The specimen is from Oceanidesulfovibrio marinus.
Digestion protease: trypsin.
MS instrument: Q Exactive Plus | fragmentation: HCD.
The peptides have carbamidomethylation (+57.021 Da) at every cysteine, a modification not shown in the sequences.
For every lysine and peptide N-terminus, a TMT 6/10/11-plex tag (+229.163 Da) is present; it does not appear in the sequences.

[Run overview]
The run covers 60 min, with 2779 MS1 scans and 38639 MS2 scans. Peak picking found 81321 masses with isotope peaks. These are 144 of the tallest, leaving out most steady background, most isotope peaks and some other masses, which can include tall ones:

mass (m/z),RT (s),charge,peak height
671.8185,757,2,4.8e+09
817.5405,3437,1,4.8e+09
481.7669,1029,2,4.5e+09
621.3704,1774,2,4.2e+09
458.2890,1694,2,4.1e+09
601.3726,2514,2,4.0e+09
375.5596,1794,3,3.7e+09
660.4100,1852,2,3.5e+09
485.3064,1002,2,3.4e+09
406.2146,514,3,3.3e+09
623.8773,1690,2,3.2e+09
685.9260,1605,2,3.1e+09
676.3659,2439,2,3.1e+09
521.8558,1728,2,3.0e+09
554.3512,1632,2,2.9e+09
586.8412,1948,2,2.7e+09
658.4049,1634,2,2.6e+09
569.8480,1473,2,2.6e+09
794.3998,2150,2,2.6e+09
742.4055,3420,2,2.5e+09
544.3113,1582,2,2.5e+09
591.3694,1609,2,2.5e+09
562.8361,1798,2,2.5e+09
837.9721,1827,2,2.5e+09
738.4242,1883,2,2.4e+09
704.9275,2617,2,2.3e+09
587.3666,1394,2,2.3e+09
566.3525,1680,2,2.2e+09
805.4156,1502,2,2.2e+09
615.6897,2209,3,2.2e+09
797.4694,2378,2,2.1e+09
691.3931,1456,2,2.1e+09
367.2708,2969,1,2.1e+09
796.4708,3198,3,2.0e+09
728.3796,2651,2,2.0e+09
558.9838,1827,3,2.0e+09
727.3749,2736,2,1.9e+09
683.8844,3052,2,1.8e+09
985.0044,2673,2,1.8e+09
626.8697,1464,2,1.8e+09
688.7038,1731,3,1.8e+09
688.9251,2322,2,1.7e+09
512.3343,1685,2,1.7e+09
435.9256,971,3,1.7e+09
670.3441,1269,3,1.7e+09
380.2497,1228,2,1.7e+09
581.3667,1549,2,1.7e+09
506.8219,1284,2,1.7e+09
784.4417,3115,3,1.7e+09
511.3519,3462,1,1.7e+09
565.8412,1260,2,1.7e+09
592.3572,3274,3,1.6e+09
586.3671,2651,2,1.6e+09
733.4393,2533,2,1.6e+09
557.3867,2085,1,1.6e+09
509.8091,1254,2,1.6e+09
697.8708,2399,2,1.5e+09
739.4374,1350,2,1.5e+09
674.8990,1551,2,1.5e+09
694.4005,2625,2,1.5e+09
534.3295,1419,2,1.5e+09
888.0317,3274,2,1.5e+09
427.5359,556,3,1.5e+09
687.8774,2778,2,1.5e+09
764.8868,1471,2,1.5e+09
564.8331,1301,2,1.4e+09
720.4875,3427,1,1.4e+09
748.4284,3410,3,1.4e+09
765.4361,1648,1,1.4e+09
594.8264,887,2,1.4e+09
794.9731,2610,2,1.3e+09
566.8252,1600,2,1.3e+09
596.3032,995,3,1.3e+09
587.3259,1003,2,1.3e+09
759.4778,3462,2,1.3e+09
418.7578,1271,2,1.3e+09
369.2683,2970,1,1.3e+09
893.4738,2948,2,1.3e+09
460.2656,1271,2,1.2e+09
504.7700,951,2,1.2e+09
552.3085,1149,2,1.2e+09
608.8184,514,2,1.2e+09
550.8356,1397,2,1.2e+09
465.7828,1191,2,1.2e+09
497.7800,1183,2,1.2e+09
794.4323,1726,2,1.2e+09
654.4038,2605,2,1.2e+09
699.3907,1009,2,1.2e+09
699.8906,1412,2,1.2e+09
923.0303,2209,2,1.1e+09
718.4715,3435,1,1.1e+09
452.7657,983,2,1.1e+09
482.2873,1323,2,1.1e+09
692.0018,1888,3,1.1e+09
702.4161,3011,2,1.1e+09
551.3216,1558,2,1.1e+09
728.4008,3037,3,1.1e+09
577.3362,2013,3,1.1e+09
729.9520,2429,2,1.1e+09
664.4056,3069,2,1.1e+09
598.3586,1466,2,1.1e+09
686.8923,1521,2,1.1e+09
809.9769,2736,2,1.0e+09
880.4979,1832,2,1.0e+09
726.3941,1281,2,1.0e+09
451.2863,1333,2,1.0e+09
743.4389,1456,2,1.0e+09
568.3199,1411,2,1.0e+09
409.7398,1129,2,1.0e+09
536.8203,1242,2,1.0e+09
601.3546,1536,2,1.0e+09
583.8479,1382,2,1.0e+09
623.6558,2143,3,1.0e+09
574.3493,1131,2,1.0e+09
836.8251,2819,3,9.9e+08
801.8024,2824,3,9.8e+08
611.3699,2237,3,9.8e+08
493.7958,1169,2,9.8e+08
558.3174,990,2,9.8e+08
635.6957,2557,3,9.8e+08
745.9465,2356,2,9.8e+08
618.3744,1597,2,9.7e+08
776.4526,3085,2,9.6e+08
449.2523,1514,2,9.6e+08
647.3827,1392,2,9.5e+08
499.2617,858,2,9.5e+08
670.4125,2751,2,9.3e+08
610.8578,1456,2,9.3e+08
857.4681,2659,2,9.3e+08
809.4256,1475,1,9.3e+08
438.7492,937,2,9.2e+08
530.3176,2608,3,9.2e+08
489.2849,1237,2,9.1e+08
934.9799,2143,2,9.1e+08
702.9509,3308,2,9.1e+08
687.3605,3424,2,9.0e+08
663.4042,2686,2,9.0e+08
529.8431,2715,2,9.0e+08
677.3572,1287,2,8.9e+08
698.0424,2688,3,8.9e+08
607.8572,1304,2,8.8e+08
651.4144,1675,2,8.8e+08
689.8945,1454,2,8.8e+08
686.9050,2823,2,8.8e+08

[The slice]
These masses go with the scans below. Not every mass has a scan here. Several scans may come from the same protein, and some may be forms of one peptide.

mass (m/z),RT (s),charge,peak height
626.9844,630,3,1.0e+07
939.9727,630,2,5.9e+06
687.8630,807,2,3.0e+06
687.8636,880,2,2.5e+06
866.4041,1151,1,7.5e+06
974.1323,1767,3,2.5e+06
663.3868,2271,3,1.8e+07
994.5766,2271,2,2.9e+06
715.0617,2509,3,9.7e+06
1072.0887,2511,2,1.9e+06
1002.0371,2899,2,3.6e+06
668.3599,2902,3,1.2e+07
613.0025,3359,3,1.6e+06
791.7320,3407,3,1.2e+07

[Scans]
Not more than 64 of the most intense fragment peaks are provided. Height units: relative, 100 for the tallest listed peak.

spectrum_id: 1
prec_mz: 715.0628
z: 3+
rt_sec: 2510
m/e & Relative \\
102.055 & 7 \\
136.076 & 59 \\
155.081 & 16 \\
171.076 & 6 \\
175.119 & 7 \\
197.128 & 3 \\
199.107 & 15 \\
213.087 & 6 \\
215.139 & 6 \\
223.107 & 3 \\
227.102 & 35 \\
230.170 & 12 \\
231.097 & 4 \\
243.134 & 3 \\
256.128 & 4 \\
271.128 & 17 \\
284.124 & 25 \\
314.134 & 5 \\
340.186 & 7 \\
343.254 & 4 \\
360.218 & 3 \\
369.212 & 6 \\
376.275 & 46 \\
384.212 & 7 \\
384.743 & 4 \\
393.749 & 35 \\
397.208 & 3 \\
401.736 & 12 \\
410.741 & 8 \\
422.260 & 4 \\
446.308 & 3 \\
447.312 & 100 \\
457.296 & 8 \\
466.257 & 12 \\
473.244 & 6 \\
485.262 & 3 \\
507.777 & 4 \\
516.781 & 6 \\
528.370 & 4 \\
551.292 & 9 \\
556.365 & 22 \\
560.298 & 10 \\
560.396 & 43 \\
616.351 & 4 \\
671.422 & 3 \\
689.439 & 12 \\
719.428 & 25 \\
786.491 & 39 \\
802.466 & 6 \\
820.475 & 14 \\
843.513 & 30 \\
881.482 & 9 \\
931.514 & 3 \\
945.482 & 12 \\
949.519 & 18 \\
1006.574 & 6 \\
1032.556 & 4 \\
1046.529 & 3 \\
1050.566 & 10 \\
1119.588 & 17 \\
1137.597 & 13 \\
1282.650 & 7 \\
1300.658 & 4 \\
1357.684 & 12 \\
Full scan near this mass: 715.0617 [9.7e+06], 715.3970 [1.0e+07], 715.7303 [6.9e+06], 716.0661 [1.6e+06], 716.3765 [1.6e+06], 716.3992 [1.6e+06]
Rank 1: LNVYTETSYGPEIAK
ID confidence: 99%
Other candidates: none
Protein: HAMP domain-containing protein (E8L03_00715, A0ABX6NBB4)
Matched peaks: 376.275 (y1), 447.312 (y2), 560.396 (y3), 689.439 (y4), 786.491 (y5), 393.749 (y5²⁺), 843.513 (y6), 422.260 (y6²⁺), 1006.574 (y7), 343.254 (b1), 457.296 (b2), 556.365 (b3), 719.428 (b4), 820.475 (b5), 949.519 (b6), 1050.566 (b7), 1137.597 (b8), 1300.658 (b9), 1357.684 (b10), 671.422 (y4-H2O), 384.743 (y5-H2O²⁺), 802.466 (b5-H2O), 931.514 (b6-H2O), 1032.556 (b7-H2O), 1119.588 (b8-H2O), 1282.650 (b9-H2O), 528.370 (a3), 155.081 (internal GP), 199.107 (internal PE-CO), 213.087 (internal TE-H2O), 215.139 (internal EI-CO), 227.102 (internal PE), 231.097 (internal TE), 243.134 (internal EI), 284.124 (internal GPE), 340.186 (internal PEI), 397.208 (internal GPEI), 102.055 (imm E), 136.076 (imm Y), 230.170 (intact tag)

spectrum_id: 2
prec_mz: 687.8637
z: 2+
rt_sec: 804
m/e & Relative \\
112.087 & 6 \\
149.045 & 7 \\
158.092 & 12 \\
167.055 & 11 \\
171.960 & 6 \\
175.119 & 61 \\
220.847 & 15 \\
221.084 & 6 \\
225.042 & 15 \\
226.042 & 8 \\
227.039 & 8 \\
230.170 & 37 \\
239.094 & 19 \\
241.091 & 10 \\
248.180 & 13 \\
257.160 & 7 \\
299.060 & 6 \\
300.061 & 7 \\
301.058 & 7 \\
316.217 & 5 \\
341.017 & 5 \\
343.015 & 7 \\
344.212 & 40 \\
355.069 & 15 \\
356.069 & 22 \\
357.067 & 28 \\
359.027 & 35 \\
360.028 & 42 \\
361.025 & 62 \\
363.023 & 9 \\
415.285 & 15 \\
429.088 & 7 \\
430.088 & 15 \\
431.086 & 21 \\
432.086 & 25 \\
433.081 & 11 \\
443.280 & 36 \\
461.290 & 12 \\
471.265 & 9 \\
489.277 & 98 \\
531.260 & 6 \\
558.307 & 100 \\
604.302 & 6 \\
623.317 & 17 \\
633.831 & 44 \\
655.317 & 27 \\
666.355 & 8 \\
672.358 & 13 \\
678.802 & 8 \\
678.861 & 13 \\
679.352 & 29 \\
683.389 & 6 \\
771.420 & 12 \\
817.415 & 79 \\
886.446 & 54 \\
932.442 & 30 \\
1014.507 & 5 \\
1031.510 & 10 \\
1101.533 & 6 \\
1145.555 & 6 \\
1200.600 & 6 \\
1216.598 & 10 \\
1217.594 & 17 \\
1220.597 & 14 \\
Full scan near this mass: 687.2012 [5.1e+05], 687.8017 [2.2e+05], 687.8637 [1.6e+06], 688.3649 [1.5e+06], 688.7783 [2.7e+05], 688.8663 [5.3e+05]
Rank 1: NVN(deam)NVDQSVR
ID confidence: 99%
Other candidates: none
Protein: HAMP domain-containing protein (E8L03_00715, A0ABX6NBB4)
Matched peaks: 175.119 (y1), 489.277 (y4), 604.302 (y5), 817.415 (y7), 932.442 (y8), 1031.510 (y9), 344.212 (b1), 443.280 (b2), 558.307 (b3), 771.420 (b5), 886.446 (b6), 1014.507 (b7), 1101.533 (b8), 1200.600 (b9), 158.092 (y1-NH3), 257.160 (y2-NH3), 471.265 (y4-H2O), 655.317 (b4-NH3), 316.217 (a1), 415.285 (a2), 678.861 (precursor-H2O²⁺), 679.352 (precursor-NH3²⁺), 112.087 (imm R-NH3), 230.170 (intact tag)

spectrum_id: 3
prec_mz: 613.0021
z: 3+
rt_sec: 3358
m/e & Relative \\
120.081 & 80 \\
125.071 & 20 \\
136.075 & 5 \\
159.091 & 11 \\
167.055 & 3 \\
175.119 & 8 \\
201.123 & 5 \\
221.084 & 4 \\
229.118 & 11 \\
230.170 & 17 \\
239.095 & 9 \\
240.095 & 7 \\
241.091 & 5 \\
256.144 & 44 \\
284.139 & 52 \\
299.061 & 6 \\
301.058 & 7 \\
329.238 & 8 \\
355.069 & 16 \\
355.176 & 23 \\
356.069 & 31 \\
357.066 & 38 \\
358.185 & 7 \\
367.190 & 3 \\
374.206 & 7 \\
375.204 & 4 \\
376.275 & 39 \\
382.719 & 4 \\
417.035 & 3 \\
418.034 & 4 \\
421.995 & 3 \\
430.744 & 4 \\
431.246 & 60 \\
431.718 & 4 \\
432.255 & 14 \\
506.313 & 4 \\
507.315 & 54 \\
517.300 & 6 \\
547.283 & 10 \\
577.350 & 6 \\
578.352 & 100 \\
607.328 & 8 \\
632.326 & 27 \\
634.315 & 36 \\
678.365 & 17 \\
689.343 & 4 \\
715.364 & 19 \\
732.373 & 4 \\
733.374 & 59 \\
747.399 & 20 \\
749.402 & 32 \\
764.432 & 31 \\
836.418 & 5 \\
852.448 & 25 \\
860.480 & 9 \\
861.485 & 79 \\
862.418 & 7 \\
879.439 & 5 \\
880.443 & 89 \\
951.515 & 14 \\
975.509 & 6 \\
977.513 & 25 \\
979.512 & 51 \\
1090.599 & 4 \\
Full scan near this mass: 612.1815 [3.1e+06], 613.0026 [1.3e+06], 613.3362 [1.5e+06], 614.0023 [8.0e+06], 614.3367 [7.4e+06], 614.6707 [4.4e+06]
Rank 1: VYDAALDLLSDSVAR
ID confidence: 99%
Other candidates: none
Protein: HAMP domain-containing protein (E8L03_00715, A0ABX6NBB4)
Matched peaks: 175.119 (y1), 432.255 (y4), 547.283 (y5), 634.315 (y6), 747.399 (y7), 374.206 (y7²⁺), 860.480 (y8), 430.744 (y8²⁺), 975.509 (y9), 329.238 (b1), 607.328 (b3), 678.365 (b4), 749.402 (b5), 977.513 (b7), 1090.599 (b8), 136.075 (imm Y), 230.170 (intact tag)
Probable co-eluting peptide: VGMDTFVPWAMK [z=3] - 376.275 (y1), 507.315 (y2), 517.300 (b3), 578.352 (y3), 632.326 (b4), 733.374 (b5), 764.432 (y4), 861.485 (y5), 880.443 (b6), 979.512 (b7)

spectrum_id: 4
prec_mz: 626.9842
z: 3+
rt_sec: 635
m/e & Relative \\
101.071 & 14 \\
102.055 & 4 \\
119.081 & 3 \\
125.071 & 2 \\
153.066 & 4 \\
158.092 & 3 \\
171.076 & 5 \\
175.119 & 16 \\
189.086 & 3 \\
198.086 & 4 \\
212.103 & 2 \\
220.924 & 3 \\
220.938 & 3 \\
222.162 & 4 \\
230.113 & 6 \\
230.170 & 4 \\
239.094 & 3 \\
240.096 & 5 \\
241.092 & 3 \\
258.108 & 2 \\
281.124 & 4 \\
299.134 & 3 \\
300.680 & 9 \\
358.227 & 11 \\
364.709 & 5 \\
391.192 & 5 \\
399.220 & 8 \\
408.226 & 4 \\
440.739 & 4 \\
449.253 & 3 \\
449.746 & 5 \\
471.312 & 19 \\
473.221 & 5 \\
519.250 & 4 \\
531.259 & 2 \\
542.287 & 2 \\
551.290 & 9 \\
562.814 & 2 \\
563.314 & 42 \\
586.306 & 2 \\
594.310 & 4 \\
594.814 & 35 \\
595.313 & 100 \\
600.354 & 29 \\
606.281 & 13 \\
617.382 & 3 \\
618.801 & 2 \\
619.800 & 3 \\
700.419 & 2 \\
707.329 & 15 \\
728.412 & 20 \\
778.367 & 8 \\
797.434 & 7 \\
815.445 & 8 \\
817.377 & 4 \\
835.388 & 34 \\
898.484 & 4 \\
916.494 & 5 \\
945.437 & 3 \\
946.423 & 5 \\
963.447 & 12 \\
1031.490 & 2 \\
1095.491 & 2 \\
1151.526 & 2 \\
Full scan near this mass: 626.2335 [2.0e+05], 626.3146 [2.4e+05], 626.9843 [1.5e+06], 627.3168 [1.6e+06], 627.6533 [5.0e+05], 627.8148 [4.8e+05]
Rank 1: QIEQSTQGATSQSER
ID confidence: 99%
Other candidates: none
Protein: HAMP domain-containing protein (E8L03_00715, A0ABX6NBB4)
Matched peaks: 175.119 (y1), 391.192 (y3), 519.250 (y4), 606.281 (y5), 707.329 (y6), 778.367 (y7), 835.388 (y8), 963.447 (y9), 1151.526 (y11), 358.227 (b1), 471.312 (b2), 600.354 (b3), 728.412 (b4), 815.445 (b5), 916.494 (b6), 158.092 (y1-NH3), 817.377 (y8-H2O), 945.437 (y9-H2O), 946.423 (y9-NH3), 473.221 (y9-H2O²⁺), 797.434 (b5-H2O), 898.484 (b6-H2O), 700.419 (a4), 171.076 (internal ST-H2O), 189.086 (internal ST), 212.103 (internal TQ-H2O), 230.113 (internal TQ), 240.096 (internal EQ-H2O), 258.108 (internal EQ), 101.071 (imm Q), 102.055 (imm E), 230.170 (intact tag)

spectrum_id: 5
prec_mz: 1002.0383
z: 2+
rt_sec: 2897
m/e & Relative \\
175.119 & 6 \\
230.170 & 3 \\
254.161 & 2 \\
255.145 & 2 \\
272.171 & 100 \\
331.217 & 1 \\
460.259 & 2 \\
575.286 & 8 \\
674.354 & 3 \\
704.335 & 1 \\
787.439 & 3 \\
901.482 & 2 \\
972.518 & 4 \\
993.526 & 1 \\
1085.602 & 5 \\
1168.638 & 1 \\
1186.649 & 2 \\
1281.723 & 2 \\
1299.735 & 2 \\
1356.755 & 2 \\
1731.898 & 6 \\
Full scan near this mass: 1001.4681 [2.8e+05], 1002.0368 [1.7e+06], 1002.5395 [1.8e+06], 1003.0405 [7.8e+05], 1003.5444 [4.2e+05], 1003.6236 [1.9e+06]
Rank 1: TEDVINAITLGPYDPR
ID confidence: 99%
Other candidates: none
Protein: HAMP domain-containing protein (E8L03_00715, A0ABX6NBB4)
Matched peaks: 175.119 (y1), 272.171 (y2), 704.335 (y6), 331.217 (b1), 460.259 (b2), 575.286 (b3), 674.354 (b4), 787.439 (b5), 901.482 (b6), 972.518 (b7), 1085.602 (b8), 1186.649 (b9), 1299.735 (b10), 1356.755 (b11), 1731.898 (b14), 254.161 (y2-H2O), 255.145 (y2-NH3), 1168.638 (b9-H2O), 1281.723 (b10-H2O), 993.526 (precursor-NH3²⁺), 230.170 (intact tag)

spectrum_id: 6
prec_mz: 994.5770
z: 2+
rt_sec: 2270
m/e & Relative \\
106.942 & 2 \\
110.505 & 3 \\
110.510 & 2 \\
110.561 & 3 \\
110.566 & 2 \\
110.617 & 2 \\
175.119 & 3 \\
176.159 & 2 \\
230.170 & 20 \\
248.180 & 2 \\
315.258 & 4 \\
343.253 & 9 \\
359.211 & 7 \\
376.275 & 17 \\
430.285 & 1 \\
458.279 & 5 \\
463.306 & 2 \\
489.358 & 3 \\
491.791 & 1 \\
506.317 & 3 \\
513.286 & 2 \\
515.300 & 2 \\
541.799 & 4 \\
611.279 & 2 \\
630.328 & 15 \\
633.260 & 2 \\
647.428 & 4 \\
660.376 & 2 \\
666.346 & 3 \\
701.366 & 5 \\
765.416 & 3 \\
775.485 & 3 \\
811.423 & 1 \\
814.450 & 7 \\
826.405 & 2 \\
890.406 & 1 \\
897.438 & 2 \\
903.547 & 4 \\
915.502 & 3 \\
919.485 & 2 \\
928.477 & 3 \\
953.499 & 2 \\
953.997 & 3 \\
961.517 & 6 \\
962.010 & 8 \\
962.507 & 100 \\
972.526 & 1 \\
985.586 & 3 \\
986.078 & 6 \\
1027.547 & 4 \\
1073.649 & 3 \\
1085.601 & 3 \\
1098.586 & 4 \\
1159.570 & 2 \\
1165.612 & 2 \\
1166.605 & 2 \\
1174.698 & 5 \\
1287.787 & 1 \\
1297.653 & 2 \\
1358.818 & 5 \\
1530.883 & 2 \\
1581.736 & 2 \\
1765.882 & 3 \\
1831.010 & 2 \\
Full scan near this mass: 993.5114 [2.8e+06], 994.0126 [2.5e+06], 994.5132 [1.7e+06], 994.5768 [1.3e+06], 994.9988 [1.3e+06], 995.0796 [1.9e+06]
Rank 1: EVGDAITGIQQGTIK
ID confidence: 99%
Other candidates: none
Protein: HAMP domain-containing protein (E8L03_00715, A0ABX6NBB4)
Matched peaks: 376.275 (y1), 489.358 (y2), 647.428 (y4), 775.485 (y5), 903.547 (y6), 1073.649 (y8), 1174.698 (y9), 1287.787 (y10), 1358.818 (y11), 359.211 (b1), 458.279 (b2), 515.300 (b3), 630.328 (b4), 701.366 (b5), 814.450 (b6), 915.502 (b7), 972.526 (b8), 1085.601 (b9), 430.285 (a2), 230.170 (intact tag)

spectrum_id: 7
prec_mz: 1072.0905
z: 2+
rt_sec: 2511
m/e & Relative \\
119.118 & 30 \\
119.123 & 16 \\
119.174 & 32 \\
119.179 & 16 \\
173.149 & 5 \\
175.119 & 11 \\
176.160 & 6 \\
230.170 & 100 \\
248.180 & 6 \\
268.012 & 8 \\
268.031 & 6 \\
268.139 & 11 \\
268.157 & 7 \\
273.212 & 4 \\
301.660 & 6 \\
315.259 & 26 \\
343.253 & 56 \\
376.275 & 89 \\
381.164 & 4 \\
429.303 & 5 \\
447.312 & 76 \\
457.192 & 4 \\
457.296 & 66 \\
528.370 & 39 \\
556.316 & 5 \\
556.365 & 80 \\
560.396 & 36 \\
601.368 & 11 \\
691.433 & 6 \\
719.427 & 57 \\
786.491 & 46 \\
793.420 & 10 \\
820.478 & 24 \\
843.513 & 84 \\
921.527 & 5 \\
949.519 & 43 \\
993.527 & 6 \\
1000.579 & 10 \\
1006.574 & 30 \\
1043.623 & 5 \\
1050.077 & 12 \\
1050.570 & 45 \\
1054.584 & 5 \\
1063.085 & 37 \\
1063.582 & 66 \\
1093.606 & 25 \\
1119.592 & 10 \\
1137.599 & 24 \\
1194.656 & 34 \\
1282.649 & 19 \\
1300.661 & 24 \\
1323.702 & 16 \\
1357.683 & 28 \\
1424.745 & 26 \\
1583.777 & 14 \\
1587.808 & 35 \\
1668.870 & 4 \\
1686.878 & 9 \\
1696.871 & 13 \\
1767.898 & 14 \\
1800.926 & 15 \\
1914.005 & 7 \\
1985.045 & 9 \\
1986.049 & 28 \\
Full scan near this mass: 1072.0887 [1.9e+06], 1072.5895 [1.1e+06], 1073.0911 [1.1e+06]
Same neutral mass as scan 1, in a different charge state and at about the same time. Shared peaks include scan 1's b9, b10, y1, y2, y3, y5, y6 and y7.
Rank 1: LNVYTETSYGPEIAK
ID confidence: 99%
Other candidates: none
Protein: HAMP domain-containing protein (E8L03_00715, A0ABX6NBB4)
Matched peaks: 376.275 (y1), 447.312 (y2), 560.396 (y3), 786.491 (y5), 843.513 (y6), 1006.574 (y7), 1093.606 (y8), 1194.656 (y9), 1323.702 (y10), 1424.745 (y11), 1587.808 (y12), 1686.878 (y13), 1800.926 (y14), 343.253 (b1), 457.296 (b2), 556.365 (b3), 719.427 (b4), 820.478 (b5), 949.519 (b6), 1050.570 (b7), 1137.599 (b8), 1300.661 (b9), 1357.683 (b10), 1583.777 (b12), 1696.871 (b13), 1767.898 (b14), 1668.870 (y13-H2O), 1119.592 (b8-H2O), 1282.649 (b9-H2O), 315.259 (a1), 429.303 (a2), 528.370 (a3), 691.433 (a4), 921.527 (a6), 1063.085 (precursor-H2O²⁺), 1063.582 (precursor-NH3²⁺), 230.170 (intact tag)

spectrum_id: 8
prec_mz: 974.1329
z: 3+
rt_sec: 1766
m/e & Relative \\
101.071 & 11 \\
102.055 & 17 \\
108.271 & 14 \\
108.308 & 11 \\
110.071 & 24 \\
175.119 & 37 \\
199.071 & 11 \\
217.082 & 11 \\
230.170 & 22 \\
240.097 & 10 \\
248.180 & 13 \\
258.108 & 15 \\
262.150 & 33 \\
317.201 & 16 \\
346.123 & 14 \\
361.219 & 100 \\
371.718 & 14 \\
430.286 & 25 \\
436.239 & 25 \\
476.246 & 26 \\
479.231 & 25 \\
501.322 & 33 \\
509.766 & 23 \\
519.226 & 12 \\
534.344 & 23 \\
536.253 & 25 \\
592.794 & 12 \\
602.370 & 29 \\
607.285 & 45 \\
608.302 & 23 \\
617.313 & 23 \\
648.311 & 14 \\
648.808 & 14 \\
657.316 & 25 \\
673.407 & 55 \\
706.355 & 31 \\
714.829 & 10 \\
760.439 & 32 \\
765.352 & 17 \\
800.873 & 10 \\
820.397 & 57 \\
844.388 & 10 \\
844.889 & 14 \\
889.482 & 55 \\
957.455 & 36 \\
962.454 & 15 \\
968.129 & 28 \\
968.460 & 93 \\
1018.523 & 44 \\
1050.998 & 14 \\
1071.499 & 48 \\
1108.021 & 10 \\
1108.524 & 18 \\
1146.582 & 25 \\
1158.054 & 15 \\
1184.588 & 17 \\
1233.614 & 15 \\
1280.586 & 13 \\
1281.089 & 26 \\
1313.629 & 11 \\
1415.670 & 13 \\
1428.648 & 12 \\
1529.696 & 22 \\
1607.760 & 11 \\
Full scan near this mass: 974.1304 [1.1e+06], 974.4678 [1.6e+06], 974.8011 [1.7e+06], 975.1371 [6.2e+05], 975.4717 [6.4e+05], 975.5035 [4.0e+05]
Rank 1: SIATASEQ(deam)QSSATDEINHNVMDVSR
ID confidence: 99%
Other candidates: none
Protein: HAMP domain-containing protein (E8L03_00715, A0ABX6NBB4)
Matched peaks: 175.119 (y1), 262.150 (y2), 361.219 (y3), 476.246 (y4), 607.285 (y5), 706.355 (y6), 820.397 (y7), 957.455 (y8), 479.231 (y8²⁺), 1071.499 (y9), 536.253 (y9²⁺), 1184.588 (y10), 592.794 (y10²⁺), 1313.629 (y11), 657.316 (y11²⁺), 1428.648 (y12), 714.829 (y12²⁺), 1529.696 (y13), 765.352 (y13²⁺), 800.873 (y14²⁺), 844.388 (y15²⁺), 317.201 (b1), 430.286 (b2), 501.322 (b3), 602.370 (b4), 673.407 (b5), 760.439 (b6), 889.482 (b7), 1018.523 (b8), 1146.582 (b9), 1233.614 (b10), 1607.760 (b14), 1050.998 (b18²⁺), 1108.021 (b19²⁺), 1280.586 (b22²⁺), 648.311 (y11-H2O²⁺), 648.808 (y11-NH3²⁺), 968.129 (precursor-H2O³⁺), 968.460 (precursor-NH3³⁺), 199.071 (internal SE-H2O), 217.082 (internal SE), 258.108 (internal Q(deam)Q), 346.123 (internal SEQ(deam)), 101.071 (imm Q), 102.055 (imm E), 110.071 (imm H), 230.170 (intact tag), 844.889 (y15²⁺ isotope), 1108.524 (b19²⁺ isotope), 1281.089 (b22²⁺ isotope)

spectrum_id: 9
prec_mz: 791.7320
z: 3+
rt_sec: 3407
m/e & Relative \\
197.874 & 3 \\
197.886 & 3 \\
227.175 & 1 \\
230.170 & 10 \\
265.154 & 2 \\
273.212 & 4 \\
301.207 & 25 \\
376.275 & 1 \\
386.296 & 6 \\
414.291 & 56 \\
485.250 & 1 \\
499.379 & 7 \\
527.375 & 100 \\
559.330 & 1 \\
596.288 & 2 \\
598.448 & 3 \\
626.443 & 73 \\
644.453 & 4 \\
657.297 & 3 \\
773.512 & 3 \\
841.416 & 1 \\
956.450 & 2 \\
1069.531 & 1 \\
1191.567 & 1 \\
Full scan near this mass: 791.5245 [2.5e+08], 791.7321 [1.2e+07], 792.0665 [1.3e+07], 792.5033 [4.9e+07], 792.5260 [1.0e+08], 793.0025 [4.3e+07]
Rank 1: TEVSSNSQELLDALGDYFR
ID confidence: 90%
Other candidates: none
Protein: HprK-related kinase B (E8L03_06210, A0ABX6NER6)
Matched peaks: 485.250 (y3), 657.297 (y5), 841.416 (y7), 956.450 (y8), 1069.531 (y9), 559.330 (b3), 1191.567 (b9), 230.170 (intact tag)

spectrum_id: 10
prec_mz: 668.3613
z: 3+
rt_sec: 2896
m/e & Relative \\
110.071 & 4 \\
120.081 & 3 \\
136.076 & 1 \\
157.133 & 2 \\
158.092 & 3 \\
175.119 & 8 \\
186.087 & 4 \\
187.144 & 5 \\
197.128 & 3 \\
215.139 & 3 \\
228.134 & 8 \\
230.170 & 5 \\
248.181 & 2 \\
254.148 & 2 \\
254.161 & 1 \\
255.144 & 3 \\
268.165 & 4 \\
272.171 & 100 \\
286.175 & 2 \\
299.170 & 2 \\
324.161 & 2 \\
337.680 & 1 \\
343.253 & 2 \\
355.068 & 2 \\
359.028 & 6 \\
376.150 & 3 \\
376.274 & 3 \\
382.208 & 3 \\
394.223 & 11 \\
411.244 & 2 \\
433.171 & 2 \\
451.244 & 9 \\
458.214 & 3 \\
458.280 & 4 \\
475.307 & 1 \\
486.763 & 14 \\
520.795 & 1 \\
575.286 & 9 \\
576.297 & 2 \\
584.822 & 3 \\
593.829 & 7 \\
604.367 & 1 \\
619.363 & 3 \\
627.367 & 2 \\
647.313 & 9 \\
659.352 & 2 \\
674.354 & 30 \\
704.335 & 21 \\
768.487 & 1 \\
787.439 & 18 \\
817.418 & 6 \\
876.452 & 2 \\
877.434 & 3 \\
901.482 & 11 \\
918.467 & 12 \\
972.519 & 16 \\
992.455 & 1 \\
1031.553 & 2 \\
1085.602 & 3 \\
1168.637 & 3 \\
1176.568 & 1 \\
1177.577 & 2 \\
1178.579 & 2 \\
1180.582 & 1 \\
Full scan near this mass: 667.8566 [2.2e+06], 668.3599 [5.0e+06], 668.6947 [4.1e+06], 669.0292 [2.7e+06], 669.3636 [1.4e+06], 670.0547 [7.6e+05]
Same neutral mass as scan 5, in a different charge state and at about the same time. Shared peaks include scan 5's b4, b5, b6, b7, b8, y1, y2 and y6.
Rank 1: TEDVINAITLGPYDPR
ID confidence: 99%
Other candidates: none
Protein: HAMP domain-containing protein (E8L03_00715, A0ABX6NBB4)
Matched peaks: 175.119 (y1), 272.171 (y2), 647.313 (y5), 324.161 (y5²⁺), 704.335 (y6), 817.418 (y7), 918.467 (y8), 1031.553 (y9), 575.286 (b3), 674.354 (b4), 787.439 (b5), 901.482 (b6), 972.519 (b7), 1085.602 (b8), 158.092 (y1-NH3), 254.161 (y2-H2O), 255.144 (y2-NH3), 1168.637 (b9-H2O), 186.087 (internal NA), 187.144 (internal IT-CO), 197.128 (internal IT-H2O), 215.139 (internal IT), 228.134 (internal IN), 268.165 (internal LGP), 286.175 (internal AIT), 299.170 (internal INA), 376.150 (internal PYD), 433.171 (internal GPYD), 136.076 (imm Y), 230.170 (intact tag)

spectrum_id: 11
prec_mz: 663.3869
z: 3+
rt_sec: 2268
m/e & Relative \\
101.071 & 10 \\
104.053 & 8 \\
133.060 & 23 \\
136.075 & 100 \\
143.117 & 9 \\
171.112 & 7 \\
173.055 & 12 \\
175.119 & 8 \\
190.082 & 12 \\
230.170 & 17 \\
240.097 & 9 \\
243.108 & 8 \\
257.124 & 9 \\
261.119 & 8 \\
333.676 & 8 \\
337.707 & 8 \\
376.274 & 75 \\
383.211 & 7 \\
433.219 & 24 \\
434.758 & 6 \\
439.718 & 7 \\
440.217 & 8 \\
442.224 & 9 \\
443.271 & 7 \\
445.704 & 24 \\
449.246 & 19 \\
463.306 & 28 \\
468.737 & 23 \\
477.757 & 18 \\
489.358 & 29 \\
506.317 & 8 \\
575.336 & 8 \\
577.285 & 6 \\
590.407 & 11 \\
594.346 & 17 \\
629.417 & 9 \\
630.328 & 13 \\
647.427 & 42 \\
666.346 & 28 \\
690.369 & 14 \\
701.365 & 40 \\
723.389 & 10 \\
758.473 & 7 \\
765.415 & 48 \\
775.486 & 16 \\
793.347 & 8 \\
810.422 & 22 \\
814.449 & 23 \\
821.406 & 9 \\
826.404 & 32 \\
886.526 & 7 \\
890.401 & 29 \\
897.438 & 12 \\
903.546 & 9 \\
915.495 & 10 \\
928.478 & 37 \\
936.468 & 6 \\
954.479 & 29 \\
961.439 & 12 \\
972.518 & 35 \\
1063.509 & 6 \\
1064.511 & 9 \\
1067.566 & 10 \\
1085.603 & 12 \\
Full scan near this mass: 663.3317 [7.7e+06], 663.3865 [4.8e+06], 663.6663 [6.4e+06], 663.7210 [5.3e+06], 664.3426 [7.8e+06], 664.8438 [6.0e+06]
Same neutral mass as scan 6, at another charge and at about the same time. Recurring here: scan 6's b7, b8, b9, y1, y2, y4, y5 and y6.
Rank 1: EVGDAITGIQQGTIK
ID confidence: 99%
Other candidates: none
Protein: HAMP domain-containing protein (E8L03_00715, A0ABX6NBB4)
Matched peaks: 376.274 (y1), 489.358 (y2), 590.407 (y3), 647.427 (y4), 775.486 (y5), 903.546 (y6), 630.328 (b4), 701.365 (b5), 814.449 (b6), 915.495 (b7), 972.518 (b8), 1085.603 (b9), 629.417 (y4-H2O), 443.271 (y6-H2O²⁺), 101.071 (imm Q), 230.170 (intact tag)
Probable co-eluting peptide: M(ox)AEIMGANISEMSK [z=3] - 463.306 (y2), 577.285 (b3), 594.346 (y3), 690.369 (b4), 723.389 (y4), 810.422 (y5), 821.406 (b5), 1063.509 (b8)

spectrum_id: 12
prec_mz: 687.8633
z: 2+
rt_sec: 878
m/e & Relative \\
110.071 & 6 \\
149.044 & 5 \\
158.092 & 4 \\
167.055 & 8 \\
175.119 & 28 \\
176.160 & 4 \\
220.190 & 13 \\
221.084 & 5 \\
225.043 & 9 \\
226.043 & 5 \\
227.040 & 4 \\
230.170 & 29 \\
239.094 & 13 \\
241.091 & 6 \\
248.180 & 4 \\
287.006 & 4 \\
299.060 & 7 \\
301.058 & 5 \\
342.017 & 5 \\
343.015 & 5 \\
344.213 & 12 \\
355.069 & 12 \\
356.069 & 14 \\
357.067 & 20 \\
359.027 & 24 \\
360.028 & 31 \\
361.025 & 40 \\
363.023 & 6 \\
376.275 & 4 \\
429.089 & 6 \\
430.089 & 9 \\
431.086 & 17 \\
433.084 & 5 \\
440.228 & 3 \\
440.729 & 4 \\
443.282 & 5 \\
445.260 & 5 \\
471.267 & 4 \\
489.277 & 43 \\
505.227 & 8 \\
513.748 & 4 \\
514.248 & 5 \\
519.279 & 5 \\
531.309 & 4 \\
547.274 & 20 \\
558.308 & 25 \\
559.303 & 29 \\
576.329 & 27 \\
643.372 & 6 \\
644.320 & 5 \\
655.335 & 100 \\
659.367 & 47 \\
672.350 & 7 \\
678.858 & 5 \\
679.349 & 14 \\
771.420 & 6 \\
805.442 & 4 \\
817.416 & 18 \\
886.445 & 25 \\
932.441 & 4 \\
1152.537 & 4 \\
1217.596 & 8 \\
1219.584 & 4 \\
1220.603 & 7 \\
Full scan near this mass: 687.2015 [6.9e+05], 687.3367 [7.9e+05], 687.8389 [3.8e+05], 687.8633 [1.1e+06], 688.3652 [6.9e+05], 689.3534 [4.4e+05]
The same precursor as scan 2. The peaks in common include that scan's b2, b3, b5, b6, y1, y4, y7 and y8.
Rank 1: NVN(deam)NVDQSVR
ID confidence: 99%
Other candidates: none
Protein: HAMP domain-containing protein (E8L03_00715, A0ABX6NBB4)
Matched peaks: 175.119 (y1), 489.277 (y4), 817.416 (y7), 932.441 (y8), 344.213 (b1), 443.282 (b2), 558.308 (b3), 672.350 (b4), 771.420 (b5), 886.445 (b6), 158.092 (y1-NH3), 471.267 (y4-H2O), 678.858 (precursor-H2O²⁺), 679.349 (precursor-NH3²⁺), 230.170 (intact tag)

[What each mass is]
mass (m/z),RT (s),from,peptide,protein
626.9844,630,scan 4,QIEQSTQGATSQSER,HAMP domain-containing protein (A0ABX6NBB4)
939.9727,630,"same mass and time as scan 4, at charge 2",QIEQSTQGATSQSER,HAMP domain-containing protein (A0ABX6NBB4)
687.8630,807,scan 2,NVN(deam)NVDQSVR,HAMP domain-containing protein (A0ABX6NBB4)
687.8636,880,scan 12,NVN(deam)NVDQSVR,HAMP domain-containing protein (A0ABX6NBB4)
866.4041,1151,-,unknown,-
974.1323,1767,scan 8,SIATASEQ(deam)QSSATDEINHNVMDVSR,HAMP domain-containing protein (A0ABX6NBB4)
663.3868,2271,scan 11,EVGDAITGIQQGTIK,HAMP domain-containing protein (A0ABX6NBB4)
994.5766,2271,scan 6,EVGDAITGIQQGTIK,HAMP domain-containing protein (A0ABX6NBB4)
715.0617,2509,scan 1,LNVYTETSYGPEIAK,HAMP domain-containing protein (A0ABX6NBB4)
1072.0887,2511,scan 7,LNVYTETSYGPEIAK,HAMP domain-containing protein (A0ABX6NBB4)
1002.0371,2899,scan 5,TEDVINAITLGPYDPR,HAMP domain-containing protein (A0ABX6NBB4)
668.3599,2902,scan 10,TEDVINAITLGPYDPR,HAMP domain-containing protein (A0ABX6NBB4)
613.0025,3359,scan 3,VYDAALDLLSDSVAR,HAMP domain-containing protein (A0ABX6NBB4)
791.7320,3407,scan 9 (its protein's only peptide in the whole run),TEVSSNSQELLDALGDYFR,HprK-related kinase B (A0ABX6NER6) (rests on one peptide)

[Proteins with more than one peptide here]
- Scans 1, 2, 3, 4, 5, 6, 7, 8, 10, 11 and 12: 7 peptides of HAMP domain-containing protein (E8L03_00715, A0ABX6NBB4). These scans cover residues 70-100, 220-234, 418-432, 561-585 and 617-641 of its 678 residues.